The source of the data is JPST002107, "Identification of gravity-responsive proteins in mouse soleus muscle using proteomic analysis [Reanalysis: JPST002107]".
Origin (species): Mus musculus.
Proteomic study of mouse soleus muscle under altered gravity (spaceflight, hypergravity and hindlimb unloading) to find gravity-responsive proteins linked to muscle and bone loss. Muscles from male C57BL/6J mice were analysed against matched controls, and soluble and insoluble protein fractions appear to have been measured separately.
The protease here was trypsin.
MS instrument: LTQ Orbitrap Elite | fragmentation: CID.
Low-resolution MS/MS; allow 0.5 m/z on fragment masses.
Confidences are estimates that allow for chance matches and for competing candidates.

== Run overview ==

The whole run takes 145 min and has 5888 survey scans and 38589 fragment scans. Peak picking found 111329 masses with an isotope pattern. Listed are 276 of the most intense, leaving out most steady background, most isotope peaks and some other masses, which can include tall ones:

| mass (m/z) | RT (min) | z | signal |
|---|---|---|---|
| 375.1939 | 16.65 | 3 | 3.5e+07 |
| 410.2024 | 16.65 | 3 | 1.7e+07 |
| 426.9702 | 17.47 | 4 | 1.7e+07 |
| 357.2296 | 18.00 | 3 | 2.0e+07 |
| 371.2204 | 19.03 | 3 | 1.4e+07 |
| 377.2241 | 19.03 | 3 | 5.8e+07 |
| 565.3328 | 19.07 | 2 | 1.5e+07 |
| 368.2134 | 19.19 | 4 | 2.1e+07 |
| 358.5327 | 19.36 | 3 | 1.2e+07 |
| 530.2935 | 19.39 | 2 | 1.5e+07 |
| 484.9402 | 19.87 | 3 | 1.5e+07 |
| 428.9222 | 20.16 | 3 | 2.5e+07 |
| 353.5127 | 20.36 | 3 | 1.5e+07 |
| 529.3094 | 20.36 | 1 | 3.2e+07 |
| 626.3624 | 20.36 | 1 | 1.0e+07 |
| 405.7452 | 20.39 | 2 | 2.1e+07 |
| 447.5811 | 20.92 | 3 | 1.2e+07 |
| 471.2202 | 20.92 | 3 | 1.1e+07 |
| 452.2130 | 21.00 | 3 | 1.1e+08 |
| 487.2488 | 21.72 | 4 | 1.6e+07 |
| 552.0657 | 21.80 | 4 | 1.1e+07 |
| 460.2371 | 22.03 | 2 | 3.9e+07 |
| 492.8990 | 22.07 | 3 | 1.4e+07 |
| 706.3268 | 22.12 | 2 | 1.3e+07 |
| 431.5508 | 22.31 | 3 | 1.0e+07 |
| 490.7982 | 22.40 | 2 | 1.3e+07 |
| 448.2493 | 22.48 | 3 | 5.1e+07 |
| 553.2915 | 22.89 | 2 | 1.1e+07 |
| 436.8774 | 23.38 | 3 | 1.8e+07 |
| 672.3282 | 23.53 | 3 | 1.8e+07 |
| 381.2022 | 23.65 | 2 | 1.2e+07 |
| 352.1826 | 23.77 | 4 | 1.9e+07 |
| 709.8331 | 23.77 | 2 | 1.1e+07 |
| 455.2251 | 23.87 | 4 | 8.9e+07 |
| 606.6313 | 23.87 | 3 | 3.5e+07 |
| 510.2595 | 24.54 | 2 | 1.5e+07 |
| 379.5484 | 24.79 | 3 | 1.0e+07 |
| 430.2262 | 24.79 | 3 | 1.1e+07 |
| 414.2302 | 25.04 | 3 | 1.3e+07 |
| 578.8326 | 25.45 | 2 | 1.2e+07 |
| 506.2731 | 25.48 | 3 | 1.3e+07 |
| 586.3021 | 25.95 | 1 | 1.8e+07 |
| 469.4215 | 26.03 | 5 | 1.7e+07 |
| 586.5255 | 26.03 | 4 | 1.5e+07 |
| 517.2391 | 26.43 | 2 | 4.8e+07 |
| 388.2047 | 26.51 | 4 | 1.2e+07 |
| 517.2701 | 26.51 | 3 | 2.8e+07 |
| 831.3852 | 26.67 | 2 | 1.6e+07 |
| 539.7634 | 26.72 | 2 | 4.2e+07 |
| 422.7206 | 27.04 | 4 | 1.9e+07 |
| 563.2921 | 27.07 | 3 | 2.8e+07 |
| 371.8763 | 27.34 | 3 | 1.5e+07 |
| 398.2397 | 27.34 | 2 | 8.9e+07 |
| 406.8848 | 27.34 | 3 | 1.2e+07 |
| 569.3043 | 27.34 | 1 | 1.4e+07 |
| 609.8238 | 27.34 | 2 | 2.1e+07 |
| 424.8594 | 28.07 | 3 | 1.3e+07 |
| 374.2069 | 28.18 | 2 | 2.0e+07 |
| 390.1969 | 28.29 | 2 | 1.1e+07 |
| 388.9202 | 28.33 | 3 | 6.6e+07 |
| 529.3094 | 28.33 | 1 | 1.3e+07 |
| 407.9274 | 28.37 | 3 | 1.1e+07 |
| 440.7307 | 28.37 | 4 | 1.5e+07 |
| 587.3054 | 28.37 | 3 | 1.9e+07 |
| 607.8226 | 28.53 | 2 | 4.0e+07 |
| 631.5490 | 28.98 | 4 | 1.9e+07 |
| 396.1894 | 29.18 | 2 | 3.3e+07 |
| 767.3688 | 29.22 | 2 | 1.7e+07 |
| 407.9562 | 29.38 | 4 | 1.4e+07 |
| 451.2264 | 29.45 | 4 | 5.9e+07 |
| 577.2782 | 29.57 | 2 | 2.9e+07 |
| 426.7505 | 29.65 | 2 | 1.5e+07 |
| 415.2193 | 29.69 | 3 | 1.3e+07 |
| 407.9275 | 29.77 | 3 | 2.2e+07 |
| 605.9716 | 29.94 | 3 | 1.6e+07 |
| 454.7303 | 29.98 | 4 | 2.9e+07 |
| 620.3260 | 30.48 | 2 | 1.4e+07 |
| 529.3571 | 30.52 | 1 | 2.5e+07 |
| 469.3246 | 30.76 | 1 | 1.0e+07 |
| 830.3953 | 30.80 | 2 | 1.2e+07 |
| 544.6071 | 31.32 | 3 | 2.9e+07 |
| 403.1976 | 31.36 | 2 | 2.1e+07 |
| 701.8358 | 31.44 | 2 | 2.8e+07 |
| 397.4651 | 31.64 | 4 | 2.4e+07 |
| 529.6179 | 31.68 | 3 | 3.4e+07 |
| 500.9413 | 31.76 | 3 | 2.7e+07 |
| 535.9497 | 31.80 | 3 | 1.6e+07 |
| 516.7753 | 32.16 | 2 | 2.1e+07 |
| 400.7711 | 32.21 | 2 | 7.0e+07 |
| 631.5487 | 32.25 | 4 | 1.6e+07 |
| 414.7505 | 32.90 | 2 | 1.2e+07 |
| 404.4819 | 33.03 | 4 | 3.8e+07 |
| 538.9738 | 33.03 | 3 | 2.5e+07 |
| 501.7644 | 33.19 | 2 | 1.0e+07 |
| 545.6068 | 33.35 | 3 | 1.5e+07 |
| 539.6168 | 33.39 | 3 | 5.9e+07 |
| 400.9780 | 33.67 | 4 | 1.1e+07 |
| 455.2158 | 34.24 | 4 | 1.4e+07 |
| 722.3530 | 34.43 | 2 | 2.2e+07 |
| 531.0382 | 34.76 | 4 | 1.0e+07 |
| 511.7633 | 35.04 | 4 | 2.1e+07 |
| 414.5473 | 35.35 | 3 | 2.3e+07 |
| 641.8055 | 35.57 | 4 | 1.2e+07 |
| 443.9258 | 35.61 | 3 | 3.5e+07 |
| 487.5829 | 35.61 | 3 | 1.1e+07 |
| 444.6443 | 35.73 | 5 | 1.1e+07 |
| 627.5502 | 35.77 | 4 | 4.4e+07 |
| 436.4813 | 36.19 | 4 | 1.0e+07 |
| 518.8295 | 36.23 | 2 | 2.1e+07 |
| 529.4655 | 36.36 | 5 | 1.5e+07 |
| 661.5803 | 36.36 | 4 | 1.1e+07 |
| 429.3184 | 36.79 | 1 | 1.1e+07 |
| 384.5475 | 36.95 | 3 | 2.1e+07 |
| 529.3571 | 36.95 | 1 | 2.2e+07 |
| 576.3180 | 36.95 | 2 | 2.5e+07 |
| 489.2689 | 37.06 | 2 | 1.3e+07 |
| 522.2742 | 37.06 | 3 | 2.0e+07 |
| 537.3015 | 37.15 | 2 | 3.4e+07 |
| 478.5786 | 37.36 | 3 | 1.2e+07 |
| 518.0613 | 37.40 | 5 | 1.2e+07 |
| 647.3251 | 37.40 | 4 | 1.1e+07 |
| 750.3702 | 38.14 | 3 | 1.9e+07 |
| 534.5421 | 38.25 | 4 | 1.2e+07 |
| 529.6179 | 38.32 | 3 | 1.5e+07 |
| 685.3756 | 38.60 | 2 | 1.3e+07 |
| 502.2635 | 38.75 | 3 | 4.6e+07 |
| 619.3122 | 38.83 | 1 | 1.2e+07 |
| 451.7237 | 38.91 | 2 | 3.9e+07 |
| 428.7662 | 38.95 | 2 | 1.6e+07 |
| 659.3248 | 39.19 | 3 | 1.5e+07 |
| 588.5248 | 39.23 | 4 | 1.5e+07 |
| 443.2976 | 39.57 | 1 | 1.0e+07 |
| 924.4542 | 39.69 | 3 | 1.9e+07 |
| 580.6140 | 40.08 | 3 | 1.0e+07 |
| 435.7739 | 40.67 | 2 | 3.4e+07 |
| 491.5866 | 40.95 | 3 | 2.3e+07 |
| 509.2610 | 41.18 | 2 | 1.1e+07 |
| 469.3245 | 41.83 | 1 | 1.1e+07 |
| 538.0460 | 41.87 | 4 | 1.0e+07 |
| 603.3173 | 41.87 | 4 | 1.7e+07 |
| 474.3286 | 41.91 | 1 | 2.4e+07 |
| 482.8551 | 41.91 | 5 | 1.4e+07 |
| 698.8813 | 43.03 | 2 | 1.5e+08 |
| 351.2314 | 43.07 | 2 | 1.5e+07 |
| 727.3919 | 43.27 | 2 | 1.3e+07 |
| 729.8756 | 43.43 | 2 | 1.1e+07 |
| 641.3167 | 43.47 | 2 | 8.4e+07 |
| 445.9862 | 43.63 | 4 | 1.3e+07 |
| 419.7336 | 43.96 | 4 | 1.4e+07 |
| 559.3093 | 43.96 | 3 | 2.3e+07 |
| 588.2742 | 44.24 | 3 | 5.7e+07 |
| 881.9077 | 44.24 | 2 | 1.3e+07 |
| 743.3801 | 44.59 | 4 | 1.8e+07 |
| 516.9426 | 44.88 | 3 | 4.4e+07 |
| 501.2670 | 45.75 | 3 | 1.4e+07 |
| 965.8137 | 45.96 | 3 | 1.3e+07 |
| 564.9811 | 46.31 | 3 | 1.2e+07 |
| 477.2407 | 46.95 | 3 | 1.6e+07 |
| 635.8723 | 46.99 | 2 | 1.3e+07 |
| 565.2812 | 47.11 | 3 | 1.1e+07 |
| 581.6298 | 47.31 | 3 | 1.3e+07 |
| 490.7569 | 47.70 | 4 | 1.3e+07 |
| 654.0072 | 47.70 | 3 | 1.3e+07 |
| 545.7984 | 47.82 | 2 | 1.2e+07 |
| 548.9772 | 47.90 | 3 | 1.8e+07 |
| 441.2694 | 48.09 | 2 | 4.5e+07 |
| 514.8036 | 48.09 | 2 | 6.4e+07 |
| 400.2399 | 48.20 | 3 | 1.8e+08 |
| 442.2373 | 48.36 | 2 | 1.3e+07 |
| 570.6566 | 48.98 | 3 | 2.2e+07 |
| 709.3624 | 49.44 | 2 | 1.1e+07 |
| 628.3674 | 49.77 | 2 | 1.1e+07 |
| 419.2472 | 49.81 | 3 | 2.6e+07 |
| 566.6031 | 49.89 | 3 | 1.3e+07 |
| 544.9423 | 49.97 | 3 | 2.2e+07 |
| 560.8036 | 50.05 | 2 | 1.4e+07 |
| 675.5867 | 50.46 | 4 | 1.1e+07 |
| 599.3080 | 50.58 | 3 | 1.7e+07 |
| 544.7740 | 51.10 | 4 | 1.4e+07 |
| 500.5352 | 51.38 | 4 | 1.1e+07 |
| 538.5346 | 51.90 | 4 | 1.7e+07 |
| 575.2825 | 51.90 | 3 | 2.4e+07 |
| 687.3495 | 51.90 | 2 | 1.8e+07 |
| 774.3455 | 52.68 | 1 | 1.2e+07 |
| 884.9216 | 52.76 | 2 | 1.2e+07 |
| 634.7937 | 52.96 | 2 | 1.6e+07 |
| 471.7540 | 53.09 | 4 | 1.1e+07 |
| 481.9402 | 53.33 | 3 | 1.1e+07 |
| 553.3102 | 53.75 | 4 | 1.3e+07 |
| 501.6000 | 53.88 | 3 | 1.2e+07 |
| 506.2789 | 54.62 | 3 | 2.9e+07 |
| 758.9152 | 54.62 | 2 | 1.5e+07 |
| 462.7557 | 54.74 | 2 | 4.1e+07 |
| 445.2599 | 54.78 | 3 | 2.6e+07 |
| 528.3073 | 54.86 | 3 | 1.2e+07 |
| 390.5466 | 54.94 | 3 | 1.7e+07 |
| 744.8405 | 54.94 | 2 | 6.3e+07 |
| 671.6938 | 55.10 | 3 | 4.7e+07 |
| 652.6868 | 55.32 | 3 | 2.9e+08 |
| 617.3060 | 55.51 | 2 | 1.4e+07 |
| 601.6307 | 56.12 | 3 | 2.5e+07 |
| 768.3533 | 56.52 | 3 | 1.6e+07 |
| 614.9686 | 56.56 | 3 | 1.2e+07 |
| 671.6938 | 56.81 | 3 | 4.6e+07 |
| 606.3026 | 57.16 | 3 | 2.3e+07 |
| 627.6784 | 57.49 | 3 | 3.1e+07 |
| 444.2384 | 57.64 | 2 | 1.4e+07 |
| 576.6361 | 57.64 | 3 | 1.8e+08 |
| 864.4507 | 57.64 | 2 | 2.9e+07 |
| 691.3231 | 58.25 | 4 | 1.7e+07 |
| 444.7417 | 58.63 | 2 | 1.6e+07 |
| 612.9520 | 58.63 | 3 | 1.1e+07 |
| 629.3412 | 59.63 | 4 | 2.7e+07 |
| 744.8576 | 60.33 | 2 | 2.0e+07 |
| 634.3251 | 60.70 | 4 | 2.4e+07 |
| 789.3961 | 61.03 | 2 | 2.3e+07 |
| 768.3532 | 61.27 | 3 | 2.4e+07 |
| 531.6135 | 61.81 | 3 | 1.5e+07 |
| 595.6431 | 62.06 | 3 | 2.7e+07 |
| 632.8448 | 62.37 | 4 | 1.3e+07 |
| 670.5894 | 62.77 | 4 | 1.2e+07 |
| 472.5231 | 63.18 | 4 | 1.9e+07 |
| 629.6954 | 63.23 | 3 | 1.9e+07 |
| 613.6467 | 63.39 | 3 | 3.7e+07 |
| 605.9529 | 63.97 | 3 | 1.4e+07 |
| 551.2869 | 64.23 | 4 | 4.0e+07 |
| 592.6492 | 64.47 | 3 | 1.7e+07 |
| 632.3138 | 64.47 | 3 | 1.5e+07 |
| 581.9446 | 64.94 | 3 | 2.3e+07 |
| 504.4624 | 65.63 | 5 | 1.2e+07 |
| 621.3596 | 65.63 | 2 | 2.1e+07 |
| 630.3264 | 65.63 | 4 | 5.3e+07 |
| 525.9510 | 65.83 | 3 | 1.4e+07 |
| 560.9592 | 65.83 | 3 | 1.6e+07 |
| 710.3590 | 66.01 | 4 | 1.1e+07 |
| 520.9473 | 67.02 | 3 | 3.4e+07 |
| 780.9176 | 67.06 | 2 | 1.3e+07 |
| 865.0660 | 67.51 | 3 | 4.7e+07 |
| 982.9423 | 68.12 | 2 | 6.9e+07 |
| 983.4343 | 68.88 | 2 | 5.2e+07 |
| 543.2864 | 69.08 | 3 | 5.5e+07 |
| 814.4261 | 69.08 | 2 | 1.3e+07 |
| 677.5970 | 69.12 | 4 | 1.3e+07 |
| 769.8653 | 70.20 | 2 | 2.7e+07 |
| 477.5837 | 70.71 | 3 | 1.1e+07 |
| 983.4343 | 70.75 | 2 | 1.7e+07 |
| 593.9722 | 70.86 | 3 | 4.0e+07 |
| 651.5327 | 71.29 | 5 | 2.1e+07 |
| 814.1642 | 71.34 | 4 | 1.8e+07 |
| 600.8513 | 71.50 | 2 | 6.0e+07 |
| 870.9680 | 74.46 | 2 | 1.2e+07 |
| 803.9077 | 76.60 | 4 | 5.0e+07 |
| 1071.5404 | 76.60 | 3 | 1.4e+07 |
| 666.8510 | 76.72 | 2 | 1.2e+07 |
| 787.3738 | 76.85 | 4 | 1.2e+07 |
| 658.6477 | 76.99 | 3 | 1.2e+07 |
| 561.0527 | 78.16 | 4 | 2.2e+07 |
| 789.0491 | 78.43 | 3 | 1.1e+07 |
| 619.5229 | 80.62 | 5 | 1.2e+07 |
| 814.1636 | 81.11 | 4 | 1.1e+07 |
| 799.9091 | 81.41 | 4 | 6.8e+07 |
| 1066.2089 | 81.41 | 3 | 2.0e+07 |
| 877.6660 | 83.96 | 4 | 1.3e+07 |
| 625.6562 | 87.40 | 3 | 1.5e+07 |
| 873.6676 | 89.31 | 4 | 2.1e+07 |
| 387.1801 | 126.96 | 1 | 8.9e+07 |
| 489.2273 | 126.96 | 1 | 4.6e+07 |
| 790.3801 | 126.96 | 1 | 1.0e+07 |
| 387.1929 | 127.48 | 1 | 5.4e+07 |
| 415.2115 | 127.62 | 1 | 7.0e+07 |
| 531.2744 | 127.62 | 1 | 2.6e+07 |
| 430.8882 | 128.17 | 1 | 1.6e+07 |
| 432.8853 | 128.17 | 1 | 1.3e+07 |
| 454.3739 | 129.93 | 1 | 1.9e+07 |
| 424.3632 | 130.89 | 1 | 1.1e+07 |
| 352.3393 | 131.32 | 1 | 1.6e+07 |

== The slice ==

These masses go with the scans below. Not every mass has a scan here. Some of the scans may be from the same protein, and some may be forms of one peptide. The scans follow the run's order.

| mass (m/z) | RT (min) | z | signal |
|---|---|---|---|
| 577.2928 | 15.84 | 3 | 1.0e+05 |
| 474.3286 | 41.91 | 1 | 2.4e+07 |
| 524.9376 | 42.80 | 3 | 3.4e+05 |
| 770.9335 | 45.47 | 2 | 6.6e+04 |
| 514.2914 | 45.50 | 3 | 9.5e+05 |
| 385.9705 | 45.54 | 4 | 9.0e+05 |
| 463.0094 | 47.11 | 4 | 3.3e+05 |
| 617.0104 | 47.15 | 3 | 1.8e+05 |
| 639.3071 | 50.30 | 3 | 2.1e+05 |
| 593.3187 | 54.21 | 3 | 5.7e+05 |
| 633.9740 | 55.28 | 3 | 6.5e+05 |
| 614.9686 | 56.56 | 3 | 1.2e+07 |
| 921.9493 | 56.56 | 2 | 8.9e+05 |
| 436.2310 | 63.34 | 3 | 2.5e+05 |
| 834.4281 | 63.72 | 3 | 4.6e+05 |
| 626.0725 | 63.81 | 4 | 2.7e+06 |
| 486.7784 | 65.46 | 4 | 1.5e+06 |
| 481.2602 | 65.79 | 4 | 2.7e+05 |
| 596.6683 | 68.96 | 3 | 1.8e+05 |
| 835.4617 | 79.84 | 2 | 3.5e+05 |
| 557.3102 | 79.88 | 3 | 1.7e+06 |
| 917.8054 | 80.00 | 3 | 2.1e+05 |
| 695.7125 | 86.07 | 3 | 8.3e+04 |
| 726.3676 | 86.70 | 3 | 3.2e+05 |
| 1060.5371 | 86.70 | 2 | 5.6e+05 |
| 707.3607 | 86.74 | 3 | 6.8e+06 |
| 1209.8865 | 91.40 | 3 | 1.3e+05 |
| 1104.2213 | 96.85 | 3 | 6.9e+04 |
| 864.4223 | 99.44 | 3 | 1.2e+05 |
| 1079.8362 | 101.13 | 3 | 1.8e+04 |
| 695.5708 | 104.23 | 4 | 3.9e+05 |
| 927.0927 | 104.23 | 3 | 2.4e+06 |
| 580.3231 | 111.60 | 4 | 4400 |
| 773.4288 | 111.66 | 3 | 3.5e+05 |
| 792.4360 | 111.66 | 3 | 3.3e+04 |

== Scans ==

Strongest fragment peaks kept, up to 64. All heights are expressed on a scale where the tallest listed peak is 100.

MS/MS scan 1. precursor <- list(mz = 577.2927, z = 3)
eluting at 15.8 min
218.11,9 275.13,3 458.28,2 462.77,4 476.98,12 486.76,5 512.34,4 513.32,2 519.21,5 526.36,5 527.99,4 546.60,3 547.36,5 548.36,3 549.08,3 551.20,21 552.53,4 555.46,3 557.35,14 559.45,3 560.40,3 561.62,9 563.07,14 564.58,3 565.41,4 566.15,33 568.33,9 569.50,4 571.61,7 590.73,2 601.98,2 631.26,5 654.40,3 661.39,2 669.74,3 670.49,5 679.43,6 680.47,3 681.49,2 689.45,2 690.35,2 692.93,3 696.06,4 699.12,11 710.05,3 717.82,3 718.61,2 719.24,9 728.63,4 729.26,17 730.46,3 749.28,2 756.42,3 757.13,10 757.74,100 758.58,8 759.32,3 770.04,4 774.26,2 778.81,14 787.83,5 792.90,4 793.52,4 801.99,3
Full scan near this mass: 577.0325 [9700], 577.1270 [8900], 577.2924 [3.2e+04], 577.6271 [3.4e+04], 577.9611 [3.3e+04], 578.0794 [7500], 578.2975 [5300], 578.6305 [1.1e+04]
Peak annotations: y5+ = 679.43, y11++ = 719.24, b7++ = 476.98, y4+ or y8++ = 551.20, y5+ iso1 = 680.47
Proposed sequence: RHPHTEH(+57.02)VQQTFR (prob. 0.65) / RHPHTE(+57.02)HVQQTFR (prob. 0.05)
Localization is not certain.
Protein: Heat shock protein beta-7 (Hspb7, P35385), if the peptide is right

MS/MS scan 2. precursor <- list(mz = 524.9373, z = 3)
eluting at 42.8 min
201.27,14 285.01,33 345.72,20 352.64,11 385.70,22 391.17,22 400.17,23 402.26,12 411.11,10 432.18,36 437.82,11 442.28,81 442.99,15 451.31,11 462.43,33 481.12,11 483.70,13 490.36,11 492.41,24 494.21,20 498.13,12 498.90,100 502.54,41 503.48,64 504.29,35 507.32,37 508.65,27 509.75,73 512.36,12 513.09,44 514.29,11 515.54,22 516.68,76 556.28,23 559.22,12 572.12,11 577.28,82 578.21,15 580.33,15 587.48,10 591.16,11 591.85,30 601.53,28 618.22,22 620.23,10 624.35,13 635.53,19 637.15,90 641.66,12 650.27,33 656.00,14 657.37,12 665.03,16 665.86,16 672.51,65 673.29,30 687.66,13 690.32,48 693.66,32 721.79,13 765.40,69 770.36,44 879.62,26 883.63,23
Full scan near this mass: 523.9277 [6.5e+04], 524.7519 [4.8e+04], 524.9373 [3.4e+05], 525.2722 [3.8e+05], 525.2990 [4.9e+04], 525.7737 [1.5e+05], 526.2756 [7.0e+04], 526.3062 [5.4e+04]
Peak annotations: y3+ = 391.17, y5+ = 577.28, y6+ = 690.32, y6++ = 345.72, y7++ = 402.26, b6+ = 770.36, b6++ = 385.70, b7++ = 442.28, b8++ = 498.90, b9++ = 556.28, b10++ = 591.85, b11++ = 635.53, y5-H2O+ = 559.22, y5+ iso1 = 578.21
Proposed sequence: (+57.02)-RVAEQELLDASER (prob. 0.45) / RVAE(+57.02)QELLDASER (prob. 0.20)
Localization is not certain.
Protein: Myosin-4 (Myh4, Q5SX39), if the peptide is right

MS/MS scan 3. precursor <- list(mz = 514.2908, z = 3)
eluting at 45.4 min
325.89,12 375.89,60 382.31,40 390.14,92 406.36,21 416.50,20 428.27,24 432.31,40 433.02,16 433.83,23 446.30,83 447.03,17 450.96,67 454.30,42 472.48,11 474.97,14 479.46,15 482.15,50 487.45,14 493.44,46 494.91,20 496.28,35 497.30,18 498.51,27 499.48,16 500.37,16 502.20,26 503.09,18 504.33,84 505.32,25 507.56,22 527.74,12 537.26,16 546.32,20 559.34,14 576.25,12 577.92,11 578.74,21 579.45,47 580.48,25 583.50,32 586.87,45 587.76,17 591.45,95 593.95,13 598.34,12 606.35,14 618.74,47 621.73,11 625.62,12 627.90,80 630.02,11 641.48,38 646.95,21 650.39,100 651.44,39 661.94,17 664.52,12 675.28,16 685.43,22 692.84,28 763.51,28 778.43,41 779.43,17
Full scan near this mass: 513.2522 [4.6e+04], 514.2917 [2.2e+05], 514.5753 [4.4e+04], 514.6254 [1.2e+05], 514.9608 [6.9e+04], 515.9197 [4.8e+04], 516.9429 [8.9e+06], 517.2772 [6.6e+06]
Peak annotations: y4+ = 579.45, y5+ = 650.39, y6+ = 763.51, y6++ = 382.31, y7++ = 450.96, b5+ = 641.48, b6+ = 778.43, b7++ = 446.30, b8++ = 482.15, b9++ = 546.32, y3-H2O+ = 432.31, y5+ iso1 = 651.44, b6+ iso1 = 779.43
Proposed sequence: LERLEHLAEKFR (prob. 0.90)
Protein: Alpha-actinin-2 (Actn2, Q9JI91)

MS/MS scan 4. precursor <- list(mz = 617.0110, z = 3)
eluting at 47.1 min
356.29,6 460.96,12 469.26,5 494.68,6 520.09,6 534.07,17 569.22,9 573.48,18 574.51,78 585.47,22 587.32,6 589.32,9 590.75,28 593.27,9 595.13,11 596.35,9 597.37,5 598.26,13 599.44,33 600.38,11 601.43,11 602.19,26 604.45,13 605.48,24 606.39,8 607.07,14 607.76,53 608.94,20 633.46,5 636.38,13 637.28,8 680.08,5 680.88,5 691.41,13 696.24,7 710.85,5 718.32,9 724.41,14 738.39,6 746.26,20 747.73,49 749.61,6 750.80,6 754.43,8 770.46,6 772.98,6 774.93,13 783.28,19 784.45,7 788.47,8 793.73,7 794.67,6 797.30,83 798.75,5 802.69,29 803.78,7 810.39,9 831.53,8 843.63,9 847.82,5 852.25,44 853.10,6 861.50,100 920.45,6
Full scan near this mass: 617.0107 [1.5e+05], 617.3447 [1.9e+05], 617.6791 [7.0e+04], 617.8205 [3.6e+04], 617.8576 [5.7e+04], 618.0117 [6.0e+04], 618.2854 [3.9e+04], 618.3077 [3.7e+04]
Peak annotations: y6+ = 636.38, y8+ = 920.45, y11++ = 590.75, y14++ = 747.73, y15++ = 797.30, y16+++ = 574.51, b3+ = 356.29, b4+ = 469.26, b10++ = 534.07, b11++ = 607.76, b14++ = 746.26, b15++ = 802.69, b16++ = 852.25, y8++ or y13+++ = 460.96
Proposed sequence: KKVLSNMGAHFGGYLVK (prob. 0.99)
Protein: Troponin T, slow skeletal muscle (Tnnt1, O88346)

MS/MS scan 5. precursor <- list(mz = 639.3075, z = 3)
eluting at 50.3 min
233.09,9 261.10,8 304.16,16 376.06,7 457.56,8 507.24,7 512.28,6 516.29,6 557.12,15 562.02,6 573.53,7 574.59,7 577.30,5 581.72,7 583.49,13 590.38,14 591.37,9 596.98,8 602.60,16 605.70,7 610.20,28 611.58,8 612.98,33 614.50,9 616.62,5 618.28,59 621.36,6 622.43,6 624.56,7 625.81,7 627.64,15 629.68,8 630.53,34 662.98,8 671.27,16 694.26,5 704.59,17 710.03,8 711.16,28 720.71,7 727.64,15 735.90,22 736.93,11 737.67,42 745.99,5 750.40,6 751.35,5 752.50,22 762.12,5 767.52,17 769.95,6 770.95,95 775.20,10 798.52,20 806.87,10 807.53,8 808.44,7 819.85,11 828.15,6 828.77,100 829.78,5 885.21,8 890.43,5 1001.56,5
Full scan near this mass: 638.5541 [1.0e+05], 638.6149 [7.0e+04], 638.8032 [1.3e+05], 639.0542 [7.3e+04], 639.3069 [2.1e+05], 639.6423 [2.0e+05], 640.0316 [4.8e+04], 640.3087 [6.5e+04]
Peak annotations: y2+ = 304.16, y4+ = 516.29, y6+ = 798.52, y8++ = 507.24, y9++ = 557.12, y10++ = 612.98, y11++ = 671.27, y13++ = 770.95, y14++ = 828.77, y15+++ = 590.38, b2+ = 261.10, b3+ = 376.06, b14++ = 806.87, a2+ = 233.09
Proposed sequence: M(+15.99)LDAEDIVNTPK(+57.02)PDER (prob. 0.65) / M(+15.99)LDAEDIVNTPKPD(+57.02)ER (prob. 0.10)
Localization is not certain.
Protein: Alpha-actinin-2 (Actn2, Q9JI91), if the peptide is right

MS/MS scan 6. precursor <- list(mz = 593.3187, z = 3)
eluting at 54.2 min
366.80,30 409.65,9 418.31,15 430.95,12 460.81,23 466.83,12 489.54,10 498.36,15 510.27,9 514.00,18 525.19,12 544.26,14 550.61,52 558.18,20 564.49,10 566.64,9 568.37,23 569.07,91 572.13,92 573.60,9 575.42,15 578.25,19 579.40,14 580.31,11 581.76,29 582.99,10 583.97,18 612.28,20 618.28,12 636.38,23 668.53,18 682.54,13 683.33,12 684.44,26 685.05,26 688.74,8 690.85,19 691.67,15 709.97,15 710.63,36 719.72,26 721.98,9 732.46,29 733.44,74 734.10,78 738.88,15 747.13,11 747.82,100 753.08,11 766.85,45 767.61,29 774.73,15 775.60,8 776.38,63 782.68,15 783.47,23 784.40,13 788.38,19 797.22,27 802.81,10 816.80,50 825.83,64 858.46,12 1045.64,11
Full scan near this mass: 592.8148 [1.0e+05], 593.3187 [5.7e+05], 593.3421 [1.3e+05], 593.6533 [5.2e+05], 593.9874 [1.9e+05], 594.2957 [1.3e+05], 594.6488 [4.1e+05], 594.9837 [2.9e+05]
Peak annotations: y6+ = 636.38, y7+ = 783.47, y8++ = 460.81, y13++ = 690.85, y14++ = 747.82, y15++ = 797.22, b8+ = 858.46, b9++ = 498.36, b10++ = 572.13, b13++ = 710.63, b14++ = 766.85, b15++ = 816.80, y7+ iso1 = 784.40
Proposed sequence: K(+57.02)VLSNMGAHFGGYLVK (prob. 0.40) / (+57.02)-KVLSNMGAHFGGYLVK (prob. 0.20)
Localization is not certain.
Protein: Troponin T, slow skeletal muscle (Tnnt1, O88346), if the peptide is right

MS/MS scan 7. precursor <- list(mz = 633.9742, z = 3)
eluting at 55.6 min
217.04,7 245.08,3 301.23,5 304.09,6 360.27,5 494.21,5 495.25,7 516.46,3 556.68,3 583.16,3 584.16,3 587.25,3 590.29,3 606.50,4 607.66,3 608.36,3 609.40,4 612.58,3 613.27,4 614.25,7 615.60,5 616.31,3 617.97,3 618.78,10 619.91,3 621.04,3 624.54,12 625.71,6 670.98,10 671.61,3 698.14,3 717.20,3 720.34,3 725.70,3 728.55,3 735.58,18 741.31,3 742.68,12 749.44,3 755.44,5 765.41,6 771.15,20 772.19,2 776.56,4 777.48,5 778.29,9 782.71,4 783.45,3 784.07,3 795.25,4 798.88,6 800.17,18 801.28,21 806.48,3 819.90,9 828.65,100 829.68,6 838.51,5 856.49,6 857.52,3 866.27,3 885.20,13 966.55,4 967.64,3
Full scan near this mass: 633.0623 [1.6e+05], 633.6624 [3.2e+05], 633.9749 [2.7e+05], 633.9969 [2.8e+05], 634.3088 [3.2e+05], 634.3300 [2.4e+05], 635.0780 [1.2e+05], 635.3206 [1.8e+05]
Peak annotations: y4+ = 516.46, y11++ = 670.98, y12++ = 735.58, y13++ = 771.15, y14++ = 828.65, y15++ = 885.20, b2+ = 245.08, b3+ = 360.27
Proposed sequence: MLDAEDIVNTPK(+57.02)PDER (prob. 0.50)
Protein: Alpha-actinin-2 (Actn2, Q9JI91), if the peptide is right

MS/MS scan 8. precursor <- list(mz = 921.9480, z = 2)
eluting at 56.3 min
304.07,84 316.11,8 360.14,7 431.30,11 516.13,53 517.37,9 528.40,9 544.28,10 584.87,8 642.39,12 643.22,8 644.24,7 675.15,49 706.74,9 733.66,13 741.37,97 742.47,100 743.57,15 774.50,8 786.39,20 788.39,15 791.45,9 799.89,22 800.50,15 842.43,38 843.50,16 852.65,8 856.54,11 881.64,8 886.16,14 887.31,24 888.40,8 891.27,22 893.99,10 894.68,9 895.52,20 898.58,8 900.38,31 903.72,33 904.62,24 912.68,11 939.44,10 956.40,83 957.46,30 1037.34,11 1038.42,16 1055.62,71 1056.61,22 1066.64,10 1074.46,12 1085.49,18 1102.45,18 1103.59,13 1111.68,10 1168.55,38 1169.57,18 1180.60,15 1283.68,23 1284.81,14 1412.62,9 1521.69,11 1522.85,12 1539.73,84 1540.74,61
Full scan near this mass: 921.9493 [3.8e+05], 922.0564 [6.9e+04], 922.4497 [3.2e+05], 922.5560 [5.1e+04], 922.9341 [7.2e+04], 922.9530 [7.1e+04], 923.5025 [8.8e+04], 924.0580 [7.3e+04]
Peak annotations: y2+ = 304.07, y4+ = 516.13, y5+ = 644.24, y6+ = 741.37, y7+ = 842.43, y8+ = 956.40, y9+ = 1055.62, y9++ = 528.40, y10+ = 1168.55, y10++ = 584.87, y11+ = 1283.68, y11++ = 642.39, y12+ = 1412.62, y12++ = 706.74, y13++ = 742.47, y14++ = 799.89, y15++ = 856.54, b3+ = 360.14, b6+ = 675.15, b7+ = 788.39, b8+ = 887.31, b10+ = 1102.45, b14+ = 1539.73, y9-NH3+ = 1038.42, b10-NH3+ = 1085.49, b14-H2O+ = 1521.69, a10+ = 1074.46, precursor-H2O++ = 912.68, y7+ iso1 = 843.50, b8+ iso1 = 888.40, y8+ iso1 = 957.46, y9+ iso1 = 1056.61, b10+ iso1 = 1103.59, y10+ iso1 = 1169.57, y11+ iso1 = 1284.81, b14-H2O+ iso1 = 1522.85, b14+ iso1 = 1540.74
Proposed sequence: MLDAEDIVNTPKPDER (prob. 0.99)
Protein: Alpha-actinin-2 (Actn2, Q9JI91)

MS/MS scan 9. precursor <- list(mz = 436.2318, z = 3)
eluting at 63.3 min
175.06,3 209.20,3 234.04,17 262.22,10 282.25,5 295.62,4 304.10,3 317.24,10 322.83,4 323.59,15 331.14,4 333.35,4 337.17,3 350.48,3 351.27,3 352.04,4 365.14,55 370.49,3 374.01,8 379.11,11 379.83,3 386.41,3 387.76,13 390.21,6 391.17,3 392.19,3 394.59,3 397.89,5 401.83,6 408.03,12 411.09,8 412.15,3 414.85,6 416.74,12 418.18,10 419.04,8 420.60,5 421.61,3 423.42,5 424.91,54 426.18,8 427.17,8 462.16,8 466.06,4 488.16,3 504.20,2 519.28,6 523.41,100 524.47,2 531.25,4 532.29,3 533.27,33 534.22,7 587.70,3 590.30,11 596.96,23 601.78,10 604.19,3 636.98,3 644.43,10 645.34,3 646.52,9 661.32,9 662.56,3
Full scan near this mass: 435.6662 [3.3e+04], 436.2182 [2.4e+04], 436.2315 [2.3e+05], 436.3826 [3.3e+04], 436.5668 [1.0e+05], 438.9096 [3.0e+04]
Peak annotations: nothing assigned
Proposed sequence: none found

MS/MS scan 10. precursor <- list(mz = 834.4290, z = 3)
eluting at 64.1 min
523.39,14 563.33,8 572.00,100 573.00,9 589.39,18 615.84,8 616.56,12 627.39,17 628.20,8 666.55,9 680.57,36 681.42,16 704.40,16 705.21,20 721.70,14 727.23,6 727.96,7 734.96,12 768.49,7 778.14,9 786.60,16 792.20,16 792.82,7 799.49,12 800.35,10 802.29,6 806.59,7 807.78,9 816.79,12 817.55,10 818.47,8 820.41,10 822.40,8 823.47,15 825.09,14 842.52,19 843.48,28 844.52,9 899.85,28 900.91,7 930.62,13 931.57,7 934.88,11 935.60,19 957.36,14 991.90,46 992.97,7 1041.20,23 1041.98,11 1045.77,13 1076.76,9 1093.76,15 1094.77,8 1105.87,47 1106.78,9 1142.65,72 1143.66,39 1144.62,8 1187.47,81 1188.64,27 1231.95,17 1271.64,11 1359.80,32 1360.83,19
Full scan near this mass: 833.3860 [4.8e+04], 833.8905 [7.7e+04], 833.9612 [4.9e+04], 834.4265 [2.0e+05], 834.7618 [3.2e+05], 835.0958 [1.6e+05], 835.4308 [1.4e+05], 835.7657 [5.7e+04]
Peak annotations: y5+ = 589.39, y9++ = 523.39, y10+ = 1142.65, y10++ = 572.00, y11+ = 1271.64, y13++ = 786.60, y16++ = 934.88, y17++ = 991.90, y18++ = 1041.20, y19++ = 1105.87, y20++ = 1187.47, b8+ = 930.62, b9+ = 1093.76, b10++ = 615.84, b11+ = 1359.80, b11++ = 680.57, b16++ = 957.36, b7-H2O+ = 799.49, b13-H2O++ = 768.49, y6+ or b6+ = 704.40, b15++ or y15++ = 899.85, b8+ iso1 = 931.57, b9+ iso1 = 1094.77, y10+ iso1 = 1143.66, b11+ iso1 = 1360.83
Proposed sequence: KYEVLALLYHEPPEDDKASQR (prob. 0.99)
Protein: Calsequestrin-1 (Casq1, O09165)

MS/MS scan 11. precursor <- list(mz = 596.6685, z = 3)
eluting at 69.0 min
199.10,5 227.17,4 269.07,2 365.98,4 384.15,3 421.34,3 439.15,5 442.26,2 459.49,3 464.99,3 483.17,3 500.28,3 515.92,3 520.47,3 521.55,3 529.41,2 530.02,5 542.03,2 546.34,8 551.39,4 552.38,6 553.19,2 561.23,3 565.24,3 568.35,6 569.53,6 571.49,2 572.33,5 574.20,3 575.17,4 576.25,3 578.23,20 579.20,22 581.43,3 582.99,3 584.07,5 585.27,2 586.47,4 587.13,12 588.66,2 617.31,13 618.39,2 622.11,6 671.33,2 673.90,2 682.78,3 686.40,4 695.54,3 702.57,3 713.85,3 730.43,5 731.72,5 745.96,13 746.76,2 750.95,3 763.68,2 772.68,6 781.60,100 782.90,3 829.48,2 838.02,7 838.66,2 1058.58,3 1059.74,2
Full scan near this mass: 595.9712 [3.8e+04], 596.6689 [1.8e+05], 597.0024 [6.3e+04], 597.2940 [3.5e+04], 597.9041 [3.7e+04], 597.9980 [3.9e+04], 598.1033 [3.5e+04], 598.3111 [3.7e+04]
Peak annotations: y4+ = 546.34, y5+ = 617.31, y6+ = 730.43, y9++ = 552.38, y11++ = 702.57, y12++ = 745.96, y13++ = 781.60, y14++ = 838.02, b2+ = 227.17, b5+ = 500.28, b9+ = 1058.58, b12++ = 686.40, b13++ = 750.95, b10-NH3++ = 578.23, y5+ iso1 = 618.39, b9+ iso1 = 1059.74
Proposed sequence: ILASDK(+57.02)PYILAEELR (prob. 0.70)
Protein: Alpha-actinin-2 (Actn2, Q9JI91), if the peptide is right

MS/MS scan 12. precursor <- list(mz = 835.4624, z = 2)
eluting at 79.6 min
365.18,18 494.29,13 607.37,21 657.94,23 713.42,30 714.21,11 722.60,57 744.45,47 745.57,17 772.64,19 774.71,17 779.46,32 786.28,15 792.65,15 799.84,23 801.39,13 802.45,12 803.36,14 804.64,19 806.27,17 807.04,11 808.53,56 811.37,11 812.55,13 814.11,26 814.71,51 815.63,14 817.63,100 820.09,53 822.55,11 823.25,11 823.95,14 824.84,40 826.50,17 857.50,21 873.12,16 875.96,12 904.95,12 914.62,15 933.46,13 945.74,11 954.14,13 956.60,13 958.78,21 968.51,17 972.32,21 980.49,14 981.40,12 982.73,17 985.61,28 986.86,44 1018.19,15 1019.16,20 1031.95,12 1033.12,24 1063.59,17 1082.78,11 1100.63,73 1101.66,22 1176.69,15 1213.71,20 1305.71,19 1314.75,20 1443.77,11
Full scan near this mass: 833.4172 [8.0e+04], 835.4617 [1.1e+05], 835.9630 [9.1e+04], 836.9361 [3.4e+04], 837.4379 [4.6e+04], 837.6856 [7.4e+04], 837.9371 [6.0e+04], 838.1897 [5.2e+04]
Peak annotations: y3+ = 365.18, y4+ = 494.29, y5+ = 607.37, y6+ = 744.45, y7+ = 857.50, y8+ = 985.61, y9+ = 1100.63, y10+ = 1213.71, y11+ = 1314.75, y11++ = 657.94, y12+ = 1443.77, y12++ = 722.60, b9+ = 1063.59, b10+ = 1176.69, b11+ = 1305.71, y8-NH3+ = 968.51, y12-H2O++ = 713.42, precursor-H2O++ = 826.50, y6+ iso1 = 745.57, y9+ iso1 = 1101.66
Proposed sequence: LLETIDQLHLEFAK (prob. 0.99)
Protein: Alpha-actinin-2 (Actn2, Q9JI91)

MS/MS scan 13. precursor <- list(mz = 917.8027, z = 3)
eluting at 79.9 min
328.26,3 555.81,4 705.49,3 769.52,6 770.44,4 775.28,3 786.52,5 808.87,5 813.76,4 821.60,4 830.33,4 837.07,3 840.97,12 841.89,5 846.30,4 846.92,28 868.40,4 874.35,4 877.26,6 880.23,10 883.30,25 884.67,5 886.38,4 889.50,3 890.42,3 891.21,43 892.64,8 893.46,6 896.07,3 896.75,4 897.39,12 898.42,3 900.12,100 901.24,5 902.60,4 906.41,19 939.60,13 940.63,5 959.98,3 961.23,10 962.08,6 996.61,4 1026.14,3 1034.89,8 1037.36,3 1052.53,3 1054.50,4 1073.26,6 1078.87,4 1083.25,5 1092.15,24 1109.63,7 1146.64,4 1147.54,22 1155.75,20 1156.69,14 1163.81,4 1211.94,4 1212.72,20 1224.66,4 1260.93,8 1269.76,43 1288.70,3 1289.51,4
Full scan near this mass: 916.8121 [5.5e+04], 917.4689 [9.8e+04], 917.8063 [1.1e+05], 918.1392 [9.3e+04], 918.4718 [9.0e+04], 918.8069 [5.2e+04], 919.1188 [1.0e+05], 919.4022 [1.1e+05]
Peak annotations: y6+ = 769.52, y8+ = 939.60, y9+ = 1052.53, y10+ = 1109.63, y11+ = 1224.66, y18++ = 1092.15, y20++ = 1212.72, y21++ = 1269.76, y21+++ = 846.92, y22+++ = 880.23, b3+ = 328.26, y21-H2O++ = 1260.93, y17++ or y9-H2O+ = 1034.89, y19-H2O++ or y19-NH3++ = 1147.54, y6+ iso1 = 770.44, y8+ iso1 = 940.63
Proposed sequence: NVNIQNFHTSWK(+58.01)DGLGLC(+57.02)ALIHR (prob. 0.60)
Protein: Alpha-actinin-2 (Actn2, Q9JI91), if the peptide is right

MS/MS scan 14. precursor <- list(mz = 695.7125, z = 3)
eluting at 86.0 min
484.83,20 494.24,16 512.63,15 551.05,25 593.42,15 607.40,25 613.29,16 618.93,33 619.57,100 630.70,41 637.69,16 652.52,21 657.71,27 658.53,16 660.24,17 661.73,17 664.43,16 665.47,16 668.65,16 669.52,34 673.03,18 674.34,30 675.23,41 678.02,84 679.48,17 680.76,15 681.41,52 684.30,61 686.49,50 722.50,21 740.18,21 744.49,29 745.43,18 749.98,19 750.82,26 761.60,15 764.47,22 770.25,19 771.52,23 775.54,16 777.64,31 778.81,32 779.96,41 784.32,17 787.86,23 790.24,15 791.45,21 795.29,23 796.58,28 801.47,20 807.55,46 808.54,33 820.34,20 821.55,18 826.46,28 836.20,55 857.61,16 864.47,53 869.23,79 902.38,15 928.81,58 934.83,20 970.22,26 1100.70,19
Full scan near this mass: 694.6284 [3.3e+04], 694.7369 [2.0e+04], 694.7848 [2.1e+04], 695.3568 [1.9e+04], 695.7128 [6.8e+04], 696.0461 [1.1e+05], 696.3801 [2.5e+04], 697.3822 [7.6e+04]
Peak annotations: y4+ = 494.24, y6+ = 744.49, y7+ = 857.61, y12++ = 722.50, y13++ = 778.81, b6+ = 771.52, b12++ = 740.18, b13++ = 796.58, b15++ = 934.83, b16++ = 970.22, y9++ or b9++ = 551.05, y5+ or y10++ = 607.40, y9+ or b9+ = 1100.70, y6+ iso1 = 745.43
Proposed sequence: (+57.02)-TEKLLETIDQLHLEFAK (prob. 0.20) / TEKLLE(+57.02)TIDQLHLEFAK (prob. 0.20) / TEK(+57.02)LLETIDQLHLEFAK (prob. 0.15) / TEKLLETID(+57.02)QLHLEFAK (prob. 0.05)
Localization is not certain.
Protein: Alpha-actinin-2 (Actn2, Q9JI91), if the peptide is right

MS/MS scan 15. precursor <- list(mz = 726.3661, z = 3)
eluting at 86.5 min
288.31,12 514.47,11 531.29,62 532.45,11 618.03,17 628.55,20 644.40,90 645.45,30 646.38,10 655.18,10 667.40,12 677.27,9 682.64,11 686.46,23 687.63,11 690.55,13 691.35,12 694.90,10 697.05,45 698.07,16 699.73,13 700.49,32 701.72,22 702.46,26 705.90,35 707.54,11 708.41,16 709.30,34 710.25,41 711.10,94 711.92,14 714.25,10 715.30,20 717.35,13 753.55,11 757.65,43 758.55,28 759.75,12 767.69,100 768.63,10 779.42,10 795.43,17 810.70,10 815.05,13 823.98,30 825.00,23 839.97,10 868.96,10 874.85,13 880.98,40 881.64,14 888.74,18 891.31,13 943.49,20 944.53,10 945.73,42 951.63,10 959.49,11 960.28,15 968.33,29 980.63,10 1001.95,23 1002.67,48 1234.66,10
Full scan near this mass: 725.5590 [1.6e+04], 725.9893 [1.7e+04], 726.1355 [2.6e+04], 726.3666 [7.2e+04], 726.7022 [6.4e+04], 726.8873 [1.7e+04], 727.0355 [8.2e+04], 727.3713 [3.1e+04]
Peak annotations: y2+ = 288.31, y4+ = 531.29, y5+ = 644.40, y6+ = 757.65, y7+ = 943.49, y13++ = 839.97, b10+ = 1234.66, b10++ = 618.03, b11++ = 711.10, b12++ = 767.69, b13++ = 823.98, b14++ = 880.98, b15++ = 945.73, b16++ = 1001.95, b7-H2O+ = 795.43, b13-H2O++ = 815.05, y4+ iso1 = 532.45, y5+ iso1 = 645.45, y7+ iso1 = 944.53
Proposed sequence: (+57.02)-LEQAEKGYEEWLLNEIR (prob. 0.55) / LE(+57.02)QAEKGYEEWLLNEIR (prob. 0.05) / LEQAEK(+57.02)GYEEWLLNEIR (prob. 0.05)
Localization is not certain.
Protein: Alpha-actinin-2 (Actn2, Q9JI91) (or a close relative), if the peptide is right

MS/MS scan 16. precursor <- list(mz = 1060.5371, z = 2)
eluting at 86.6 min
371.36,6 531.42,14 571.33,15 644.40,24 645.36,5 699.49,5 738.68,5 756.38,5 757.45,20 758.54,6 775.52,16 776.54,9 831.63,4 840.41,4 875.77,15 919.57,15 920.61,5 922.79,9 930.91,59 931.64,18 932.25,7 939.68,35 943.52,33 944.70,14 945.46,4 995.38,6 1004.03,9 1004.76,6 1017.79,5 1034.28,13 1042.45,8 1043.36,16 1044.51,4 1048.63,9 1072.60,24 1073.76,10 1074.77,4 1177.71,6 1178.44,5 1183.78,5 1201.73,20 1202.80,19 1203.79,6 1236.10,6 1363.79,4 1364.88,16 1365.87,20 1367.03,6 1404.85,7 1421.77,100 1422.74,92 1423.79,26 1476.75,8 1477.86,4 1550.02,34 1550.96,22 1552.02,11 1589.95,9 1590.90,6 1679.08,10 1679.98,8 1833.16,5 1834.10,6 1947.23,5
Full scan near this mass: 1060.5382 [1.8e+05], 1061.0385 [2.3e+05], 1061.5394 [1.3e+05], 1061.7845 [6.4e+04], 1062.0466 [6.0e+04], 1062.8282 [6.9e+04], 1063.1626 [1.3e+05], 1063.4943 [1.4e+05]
Peak annotations: y4+ = 531.42, y5+ = 644.40, y6+ = 757.45, y7+ = 943.52, y8+ = 1072.60, y9+ = 1201.73, y10+ = 1364.88, y11+ = 1421.77, y12+ = 1550.02, y12++ = 775.52, y13+ = 1679.08, y14++ = 875.77, y15++ = 939.68, y16++ = 1004.03, b3+ = 371.36, b5+ = 571.33, b6+ = 699.49, b7+ = 756.38, b8+ = 919.57, b9+ = 1048.63, b10+ = 1177.71, b11+ = 1363.79, b12+ = 1476.75, b13+ = 1589.95, b15+ = 1833.16, y9-H2O+ = 1183.78, y11-NH3+ = 1404.85, y15-H2O++ = 930.91, y5+ iso1 = 645.36, y6+ iso1 = 758.54, b8+ iso1 = 920.61, y7+ iso1 = 944.70, y8+ iso1 = 1073.76, y9+ iso1 = 1202.80, y11+ iso1 = 1422.74, b12+ iso1 = 1477.86, y12+ iso1 = 1550.96, b13+ iso1 = 1590.90, y13+ iso1 = 1679.98, b15+ iso1 = 1834.10
Proposed sequence: LEQAEKGYEEWLLNEIR (prob. 0.99)
Protein: Alpha-actinin-2 (Actn2, Q9JI91) (or a close relative)

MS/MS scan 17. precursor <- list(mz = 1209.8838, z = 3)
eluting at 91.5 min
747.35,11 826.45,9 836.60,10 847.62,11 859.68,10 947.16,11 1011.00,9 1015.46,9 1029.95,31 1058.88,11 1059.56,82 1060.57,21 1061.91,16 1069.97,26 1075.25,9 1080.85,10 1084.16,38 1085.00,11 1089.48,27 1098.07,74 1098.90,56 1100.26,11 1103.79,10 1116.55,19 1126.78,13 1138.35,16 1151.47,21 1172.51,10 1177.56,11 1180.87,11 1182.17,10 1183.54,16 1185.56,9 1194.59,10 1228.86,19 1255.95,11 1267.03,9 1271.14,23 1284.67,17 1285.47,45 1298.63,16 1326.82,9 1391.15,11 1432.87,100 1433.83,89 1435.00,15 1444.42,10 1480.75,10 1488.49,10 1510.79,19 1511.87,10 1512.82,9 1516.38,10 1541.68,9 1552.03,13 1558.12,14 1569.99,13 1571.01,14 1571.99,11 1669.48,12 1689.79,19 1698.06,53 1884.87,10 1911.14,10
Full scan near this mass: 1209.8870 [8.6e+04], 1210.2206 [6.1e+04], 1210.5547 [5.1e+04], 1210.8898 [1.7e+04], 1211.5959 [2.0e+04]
Peak annotations: y9+ = 1059.56, y10+ = 1172.51, y12+ = 1432.87, y13+ = 1569.99, y18++ = 1058.88, y19++ = 1116.55, y23++ = 1391.15, y25++ = 1541.68, b17++ = 1029.95, b20++ = 1228.86, b21++ = 1285.47, b24++ = 1480.75, b25++ = 1516.38, b28++ = 1698.06, b8-H2O+ = 1015.46, b18-H2O++ = 1089.48, y9+ iso1 = 1060.57, y12+ iso1 = 1433.83, y13+ iso1 = 1571.01
Proposed sequence: SKDSEHYK(+58.01)AYEDAAEEFHPYIPFFATFDSK (prob. 0.30) / SK(+58.01)DSEHYKAYEDAAEEFHPYIPFFATFDSK (prob. 0.05)
Localization is not certain.
Protein: Calsequestrin-1 (Casq1, O09165), if the peptide is right

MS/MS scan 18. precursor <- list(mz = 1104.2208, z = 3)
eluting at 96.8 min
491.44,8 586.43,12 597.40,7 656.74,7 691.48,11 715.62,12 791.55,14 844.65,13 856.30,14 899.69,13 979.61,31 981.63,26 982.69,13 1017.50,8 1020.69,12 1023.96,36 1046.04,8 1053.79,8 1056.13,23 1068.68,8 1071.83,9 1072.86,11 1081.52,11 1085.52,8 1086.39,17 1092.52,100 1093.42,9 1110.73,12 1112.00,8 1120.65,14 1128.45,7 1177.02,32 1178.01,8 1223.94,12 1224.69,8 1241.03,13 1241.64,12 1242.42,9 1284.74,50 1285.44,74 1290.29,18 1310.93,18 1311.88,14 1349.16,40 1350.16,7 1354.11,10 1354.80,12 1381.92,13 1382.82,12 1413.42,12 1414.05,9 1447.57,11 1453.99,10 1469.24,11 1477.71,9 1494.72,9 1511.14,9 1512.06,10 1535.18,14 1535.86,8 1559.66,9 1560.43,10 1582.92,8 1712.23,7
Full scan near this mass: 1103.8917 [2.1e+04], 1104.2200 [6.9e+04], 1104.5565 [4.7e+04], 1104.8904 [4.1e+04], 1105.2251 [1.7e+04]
Peak annotations: y6+ = 715.62, y7+ = 844.65, y8+ = 981.63, y8++ = 491.44, y9+ = 1110.73, y10+ = 1223.94, y11+ = 1310.93, y12+ = 1381.92, y12++ = 691.48, y14++ = 791.55, y15++ = 856.30, y18++ = 1020.69, y19++ = 1056.13, y20++ = 1120.65, y21++ = 1177.02, y22++ = 1241.64, y23++ = 1285.44, y24++ = 1349.16, y25++ = 1414.05, y27+++ = 1023.96, b5-NH3+ = 597.40, b9-H2O+ = 1053.79, a5+ or y5+ = 586.43, b20-H2O++ or b20-NH3++ = 1092.52, y8+ iso1 = 982.69, y11+ iso1 = 1311.88, y12+ iso1 = 1382.82
Proposed sequence: QIDQEKSELQ(+0.98)ASLEEAEASLEHEEGKILR (prob. 0.85)
Protein: Myosin-4 (Myh4, Q5SX39)

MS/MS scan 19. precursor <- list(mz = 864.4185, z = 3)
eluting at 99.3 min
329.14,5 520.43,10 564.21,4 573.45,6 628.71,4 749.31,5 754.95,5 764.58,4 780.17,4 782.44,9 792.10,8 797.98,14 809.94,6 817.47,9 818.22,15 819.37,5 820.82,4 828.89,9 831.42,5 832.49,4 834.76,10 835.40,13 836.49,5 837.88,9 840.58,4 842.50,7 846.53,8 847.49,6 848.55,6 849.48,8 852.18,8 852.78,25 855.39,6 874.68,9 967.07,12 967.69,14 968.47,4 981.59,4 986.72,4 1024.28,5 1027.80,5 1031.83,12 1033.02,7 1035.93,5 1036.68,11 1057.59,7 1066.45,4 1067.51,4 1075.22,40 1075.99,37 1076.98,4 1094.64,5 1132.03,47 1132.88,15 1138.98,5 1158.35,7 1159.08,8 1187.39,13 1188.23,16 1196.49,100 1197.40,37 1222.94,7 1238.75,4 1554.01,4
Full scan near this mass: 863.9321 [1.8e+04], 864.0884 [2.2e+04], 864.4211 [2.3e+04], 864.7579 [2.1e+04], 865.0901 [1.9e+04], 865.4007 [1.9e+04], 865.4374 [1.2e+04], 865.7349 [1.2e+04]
Peak annotations: y6+ = 782.44, y13++ = 818.22, y14++ = 874.68, y15++ = 967.69, y16++ = 1031.83, y17++ = 1075.22, y18++ = 1132.03, y19++ = 1196.49, b3+ = 329.14, b9+ = 1094.64, b17++ = 1036.68, y4+ or y8++ = 520.43
Proposed sequence: AQELSEWIHQ(+0.98)LESEKFDLMEK (prob. 0.75)
Protein: Troponin T, slow skeletal muscle (Tnnt1, O88346), if the peptide is right

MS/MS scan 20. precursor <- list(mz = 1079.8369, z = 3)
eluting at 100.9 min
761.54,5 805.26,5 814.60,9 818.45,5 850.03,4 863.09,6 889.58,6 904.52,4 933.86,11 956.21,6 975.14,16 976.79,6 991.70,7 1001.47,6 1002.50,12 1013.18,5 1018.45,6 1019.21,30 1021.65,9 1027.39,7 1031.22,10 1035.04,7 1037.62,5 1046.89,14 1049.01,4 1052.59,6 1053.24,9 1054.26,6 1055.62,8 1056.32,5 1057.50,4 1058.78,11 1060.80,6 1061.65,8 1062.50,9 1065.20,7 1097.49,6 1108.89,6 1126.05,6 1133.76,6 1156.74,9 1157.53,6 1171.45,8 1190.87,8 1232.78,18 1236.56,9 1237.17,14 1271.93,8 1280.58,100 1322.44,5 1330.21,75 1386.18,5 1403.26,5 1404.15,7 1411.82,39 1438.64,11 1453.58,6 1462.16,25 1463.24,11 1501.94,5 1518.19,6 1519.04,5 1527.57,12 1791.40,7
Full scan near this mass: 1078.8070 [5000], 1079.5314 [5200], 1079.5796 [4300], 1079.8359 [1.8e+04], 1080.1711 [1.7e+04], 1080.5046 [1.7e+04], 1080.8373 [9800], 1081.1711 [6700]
Peak annotations: nothing assigned
Proposed sequence: no peptide assigned

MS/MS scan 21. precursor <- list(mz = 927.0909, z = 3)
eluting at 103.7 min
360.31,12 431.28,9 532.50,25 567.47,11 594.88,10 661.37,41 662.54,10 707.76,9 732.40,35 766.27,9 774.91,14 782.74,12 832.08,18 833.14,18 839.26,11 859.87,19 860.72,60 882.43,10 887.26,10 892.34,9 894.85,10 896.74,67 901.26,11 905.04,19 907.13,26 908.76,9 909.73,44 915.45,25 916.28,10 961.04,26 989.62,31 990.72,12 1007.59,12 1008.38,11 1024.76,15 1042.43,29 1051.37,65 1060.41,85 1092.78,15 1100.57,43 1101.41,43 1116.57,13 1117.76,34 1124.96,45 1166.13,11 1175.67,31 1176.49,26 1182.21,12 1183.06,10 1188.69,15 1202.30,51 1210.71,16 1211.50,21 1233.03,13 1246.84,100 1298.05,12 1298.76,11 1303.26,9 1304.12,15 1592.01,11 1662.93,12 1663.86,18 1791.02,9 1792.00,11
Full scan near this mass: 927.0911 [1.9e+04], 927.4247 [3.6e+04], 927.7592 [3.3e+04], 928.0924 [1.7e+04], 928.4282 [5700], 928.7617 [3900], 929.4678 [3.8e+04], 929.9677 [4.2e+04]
Peak annotations: y3+ = 360.31, y4+ = 431.28, y5+ = 532.50, y6+ = 661.37, y7+ = 732.40, y9+ = 989.62, y11+ = 1117.76, y12+ = 1188.69, y12++ = 594.88, y18++ = 1007.59, y19++ = 1051.37, y20++ = 1100.57, y21++ = 1182.21, y22++ = 1233.03, y23++ = 1298.05, b13+ = 1592.01, b14+ = 1662.93, b14++ = 832.08, b16+ = 1791.02, b18++ = 1024.76, b20++ = 1124.96, b22++ = 1210.71, b24++ = 1303.26, b16-H2O++ = 887.26, b21-H2O++ = 1166.13, b15++ or y8+ = 860.72, b19++ or y10+ = 1060.41, y6+ iso1 = 662.54, y9+ iso1 = 990.72, b16+ iso1 = 1792.00
Proposed sequence: AIMTYVSC(+57.02)FYHAFAGAEQAETAANR (prob. 0.99)
Protein: Alpha-actinin-2 (Actn2, Q9JI91) (or a close relative)

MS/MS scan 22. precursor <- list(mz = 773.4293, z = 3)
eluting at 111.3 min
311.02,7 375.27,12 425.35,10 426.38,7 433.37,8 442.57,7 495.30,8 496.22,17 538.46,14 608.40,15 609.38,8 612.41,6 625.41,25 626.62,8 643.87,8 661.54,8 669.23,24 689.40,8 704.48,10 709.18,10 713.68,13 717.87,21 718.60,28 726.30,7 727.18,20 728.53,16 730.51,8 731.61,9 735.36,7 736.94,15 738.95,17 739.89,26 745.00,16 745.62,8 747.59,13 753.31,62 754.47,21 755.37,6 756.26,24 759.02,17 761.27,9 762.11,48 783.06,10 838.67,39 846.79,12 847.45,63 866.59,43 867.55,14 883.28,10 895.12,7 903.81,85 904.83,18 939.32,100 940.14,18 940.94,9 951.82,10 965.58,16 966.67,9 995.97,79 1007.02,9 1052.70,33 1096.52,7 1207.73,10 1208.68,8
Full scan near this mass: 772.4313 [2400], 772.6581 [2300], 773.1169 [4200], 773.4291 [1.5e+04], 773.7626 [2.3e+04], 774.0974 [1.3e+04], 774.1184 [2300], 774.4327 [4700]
Peak annotations: y3+ = 375.27, y4+ = 538.46, y5+ = 625.41, y6+ = 753.31, y7+ = 866.59, y8+ = 965.58, y11++ = 661.54, y13++ = 783.06, y15++ = 903.81, y16++ = 939.32, y17++ = 995.97, b10+ = 1096.52, b13++ = 727.18, y6-H2O+ = 735.36, b5-H2O+ = 495.30, b6-H2O+ or y5-NH3+ = 608.40, b15++ or y14++ = 847.45, y7+ iso1 = 867.55, y8+ iso1 = 966.67
Proposed sequence: QSILAIQNEVEKVIQSYSIR (prob. 0.99)
Protein: Alpha-actinin-2 (Actn2, Q9JI91)

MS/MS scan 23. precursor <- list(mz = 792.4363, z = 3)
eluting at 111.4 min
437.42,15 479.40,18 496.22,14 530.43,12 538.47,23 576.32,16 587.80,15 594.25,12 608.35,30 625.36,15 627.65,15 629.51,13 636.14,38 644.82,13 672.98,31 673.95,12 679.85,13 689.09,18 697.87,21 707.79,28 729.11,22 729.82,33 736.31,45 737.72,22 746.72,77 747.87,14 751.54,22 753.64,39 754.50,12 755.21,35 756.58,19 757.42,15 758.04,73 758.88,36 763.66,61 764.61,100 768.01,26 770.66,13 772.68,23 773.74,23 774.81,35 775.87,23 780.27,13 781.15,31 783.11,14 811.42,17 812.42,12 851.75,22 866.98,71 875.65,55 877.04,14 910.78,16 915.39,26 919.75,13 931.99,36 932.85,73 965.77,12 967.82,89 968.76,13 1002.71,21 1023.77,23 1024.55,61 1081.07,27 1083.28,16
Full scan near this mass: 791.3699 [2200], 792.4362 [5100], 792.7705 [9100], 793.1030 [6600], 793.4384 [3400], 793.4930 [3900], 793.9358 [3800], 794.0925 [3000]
Peak annotations: y4+ = 538.47, y5+ = 625.36, y6+ = 753.64, y13++ = 811.42, y14++ = 875.65, y15++ = 931.99, y16++ = 967.82, y17++ = 1024.55, b16++ = 919.75, b6-H2O+ or y5-NH3+ = 608.35
Proposed sequence: QSILAIQNEVEK(+57.02)VIQSYSIR (prob. 0.45) / QSILAIQNE(+57.02)VEKVIQSYSIR (prob. 0.15) / QSILAIQNEVE(+57.02)KVIQSYSIR (prob. 0.10)
Localization is not certain.
Protein: Alpha-actinin-2 (Actn2, Q9JI91), if the peptide is right

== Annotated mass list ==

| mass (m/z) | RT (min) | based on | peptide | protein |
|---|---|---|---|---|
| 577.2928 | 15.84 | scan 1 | RHPHTEH(+57.02)VQQTFR (uncertain) | Hspb7, if the peptide is right |
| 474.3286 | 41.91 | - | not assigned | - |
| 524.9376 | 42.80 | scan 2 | (+57.02)-RVAEQELLDASER (only a guess) | Myh4, if the peptide is right |
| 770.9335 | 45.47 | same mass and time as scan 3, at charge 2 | LERLEHLAEKFR | Actn2 |
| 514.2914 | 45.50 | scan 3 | LERLEHLAEKFR | Actn2 |
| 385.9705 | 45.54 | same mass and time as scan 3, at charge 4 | LERLEHLAEKFR | Actn2 |
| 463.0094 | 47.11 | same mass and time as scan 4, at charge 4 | KKVLSNMGAHFGGYLVK | Tnnt1 |
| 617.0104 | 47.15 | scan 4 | KKVLSNMGAHFGGYLVK | Tnnt1 |
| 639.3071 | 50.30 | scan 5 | M(+15.99)LDAEDIVNTPK(+57.02)PDER (uncertain) | Actn2, if the peptide is right |
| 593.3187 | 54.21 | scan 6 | K(+57.02)VLSNMGAHFGGYLVK (only a guess) | Tnnt1, if the peptide is right |
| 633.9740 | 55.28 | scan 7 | MLDAEDIVNTPK(+57.02)PDER (uncertain) | Actn2, if the peptide is right |
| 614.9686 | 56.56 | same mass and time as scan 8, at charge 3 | MLDAEDIVNTPKPDER | Actn2 |
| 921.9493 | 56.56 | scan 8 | MLDAEDIVNTPKPDER | Actn2 |
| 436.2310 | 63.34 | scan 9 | not assigned | - |
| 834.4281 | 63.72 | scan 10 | KYEVLALLYHEPPEDDKASQR | Casq1 |
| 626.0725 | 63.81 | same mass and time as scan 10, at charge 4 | KYEVLALLYHEPPEDDKASQR | Casq1 |
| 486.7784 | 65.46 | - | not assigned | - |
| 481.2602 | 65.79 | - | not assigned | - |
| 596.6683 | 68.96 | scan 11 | ILASDK(+57.02)PYILAEELR (uncertain) | Actn2, if the peptide is right |
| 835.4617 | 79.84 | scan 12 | LLETIDQLHLEFAK | Actn2 |
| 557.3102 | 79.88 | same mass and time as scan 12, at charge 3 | LLETIDQLHLEFAK | Actn2 |
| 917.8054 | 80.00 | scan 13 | NVNIQNFHTSWK(+58.01)DGLGLC(+57.02)ALIHR (uncertain) | Actn2, if the peptide is right |
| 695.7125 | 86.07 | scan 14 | (+57.02)-TEKLLETIDQLHLEFAK (only a guess) | Actn2, if the peptide is right |
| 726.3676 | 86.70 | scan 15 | (+57.02)-LEQAEKGYEEWLLNEIR (uncertain) | Actn2 (or a close relative), if the peptide is right |
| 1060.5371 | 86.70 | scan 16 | LEQAEKGYEEWLLNEIR | Actn2 (or a close relative) |
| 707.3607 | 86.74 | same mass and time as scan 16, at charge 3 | LEQAEKGYEEWLLNEIR | Actn2 (or a close relative) |
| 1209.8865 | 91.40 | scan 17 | SKDSEHYK(+58.01)AYEDAAEEFHPYIPFFATFDSK (only a guess) | Casq1, if the peptide is right |
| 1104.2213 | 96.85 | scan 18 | QIDQEKSELQ(+0.98)ASLEEAEASLEHEEGKILR | Myh4 |
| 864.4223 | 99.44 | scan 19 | AQELSEWIHQ(+0.98)LESEKFDLMEK (uncertain) | Tnnt1, if the peptide is right |
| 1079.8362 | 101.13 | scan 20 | not assigned | - |
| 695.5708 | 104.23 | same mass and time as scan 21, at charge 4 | AIMTYVSC(+57.02)FYHAFAGAEQAETAANR | Actn2 (or a close relative) |
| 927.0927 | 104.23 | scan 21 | AIMTYVSC(+57.02)FYHAFAGAEQAETAANR | Actn2 (or a close relative) |
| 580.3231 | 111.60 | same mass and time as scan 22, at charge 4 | QSILAIQNEVEKVIQSYSIR | Actn2 |
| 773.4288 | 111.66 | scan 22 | QSILAIQNEVEKVIQSYSIR | Actn2 |
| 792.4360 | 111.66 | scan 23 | QSILAIQNEVEK(+57.02)VIQSYSIR (only a guess) | Actn2, if the peptide is right |

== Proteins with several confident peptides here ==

- Scans 3, 8, 12, 16, 21 and 22: 6 peptides of Alpha-actinin-2 (Actn2, Q9JI91). These scans cover residues 228-268, 378-394, 396-407, 510-523 and 573-592 of its 894 residues. 2 of the peptides could also come from a close relative. Scans 5, 7, 11, 13, 14, 15 and 23 may belong here too.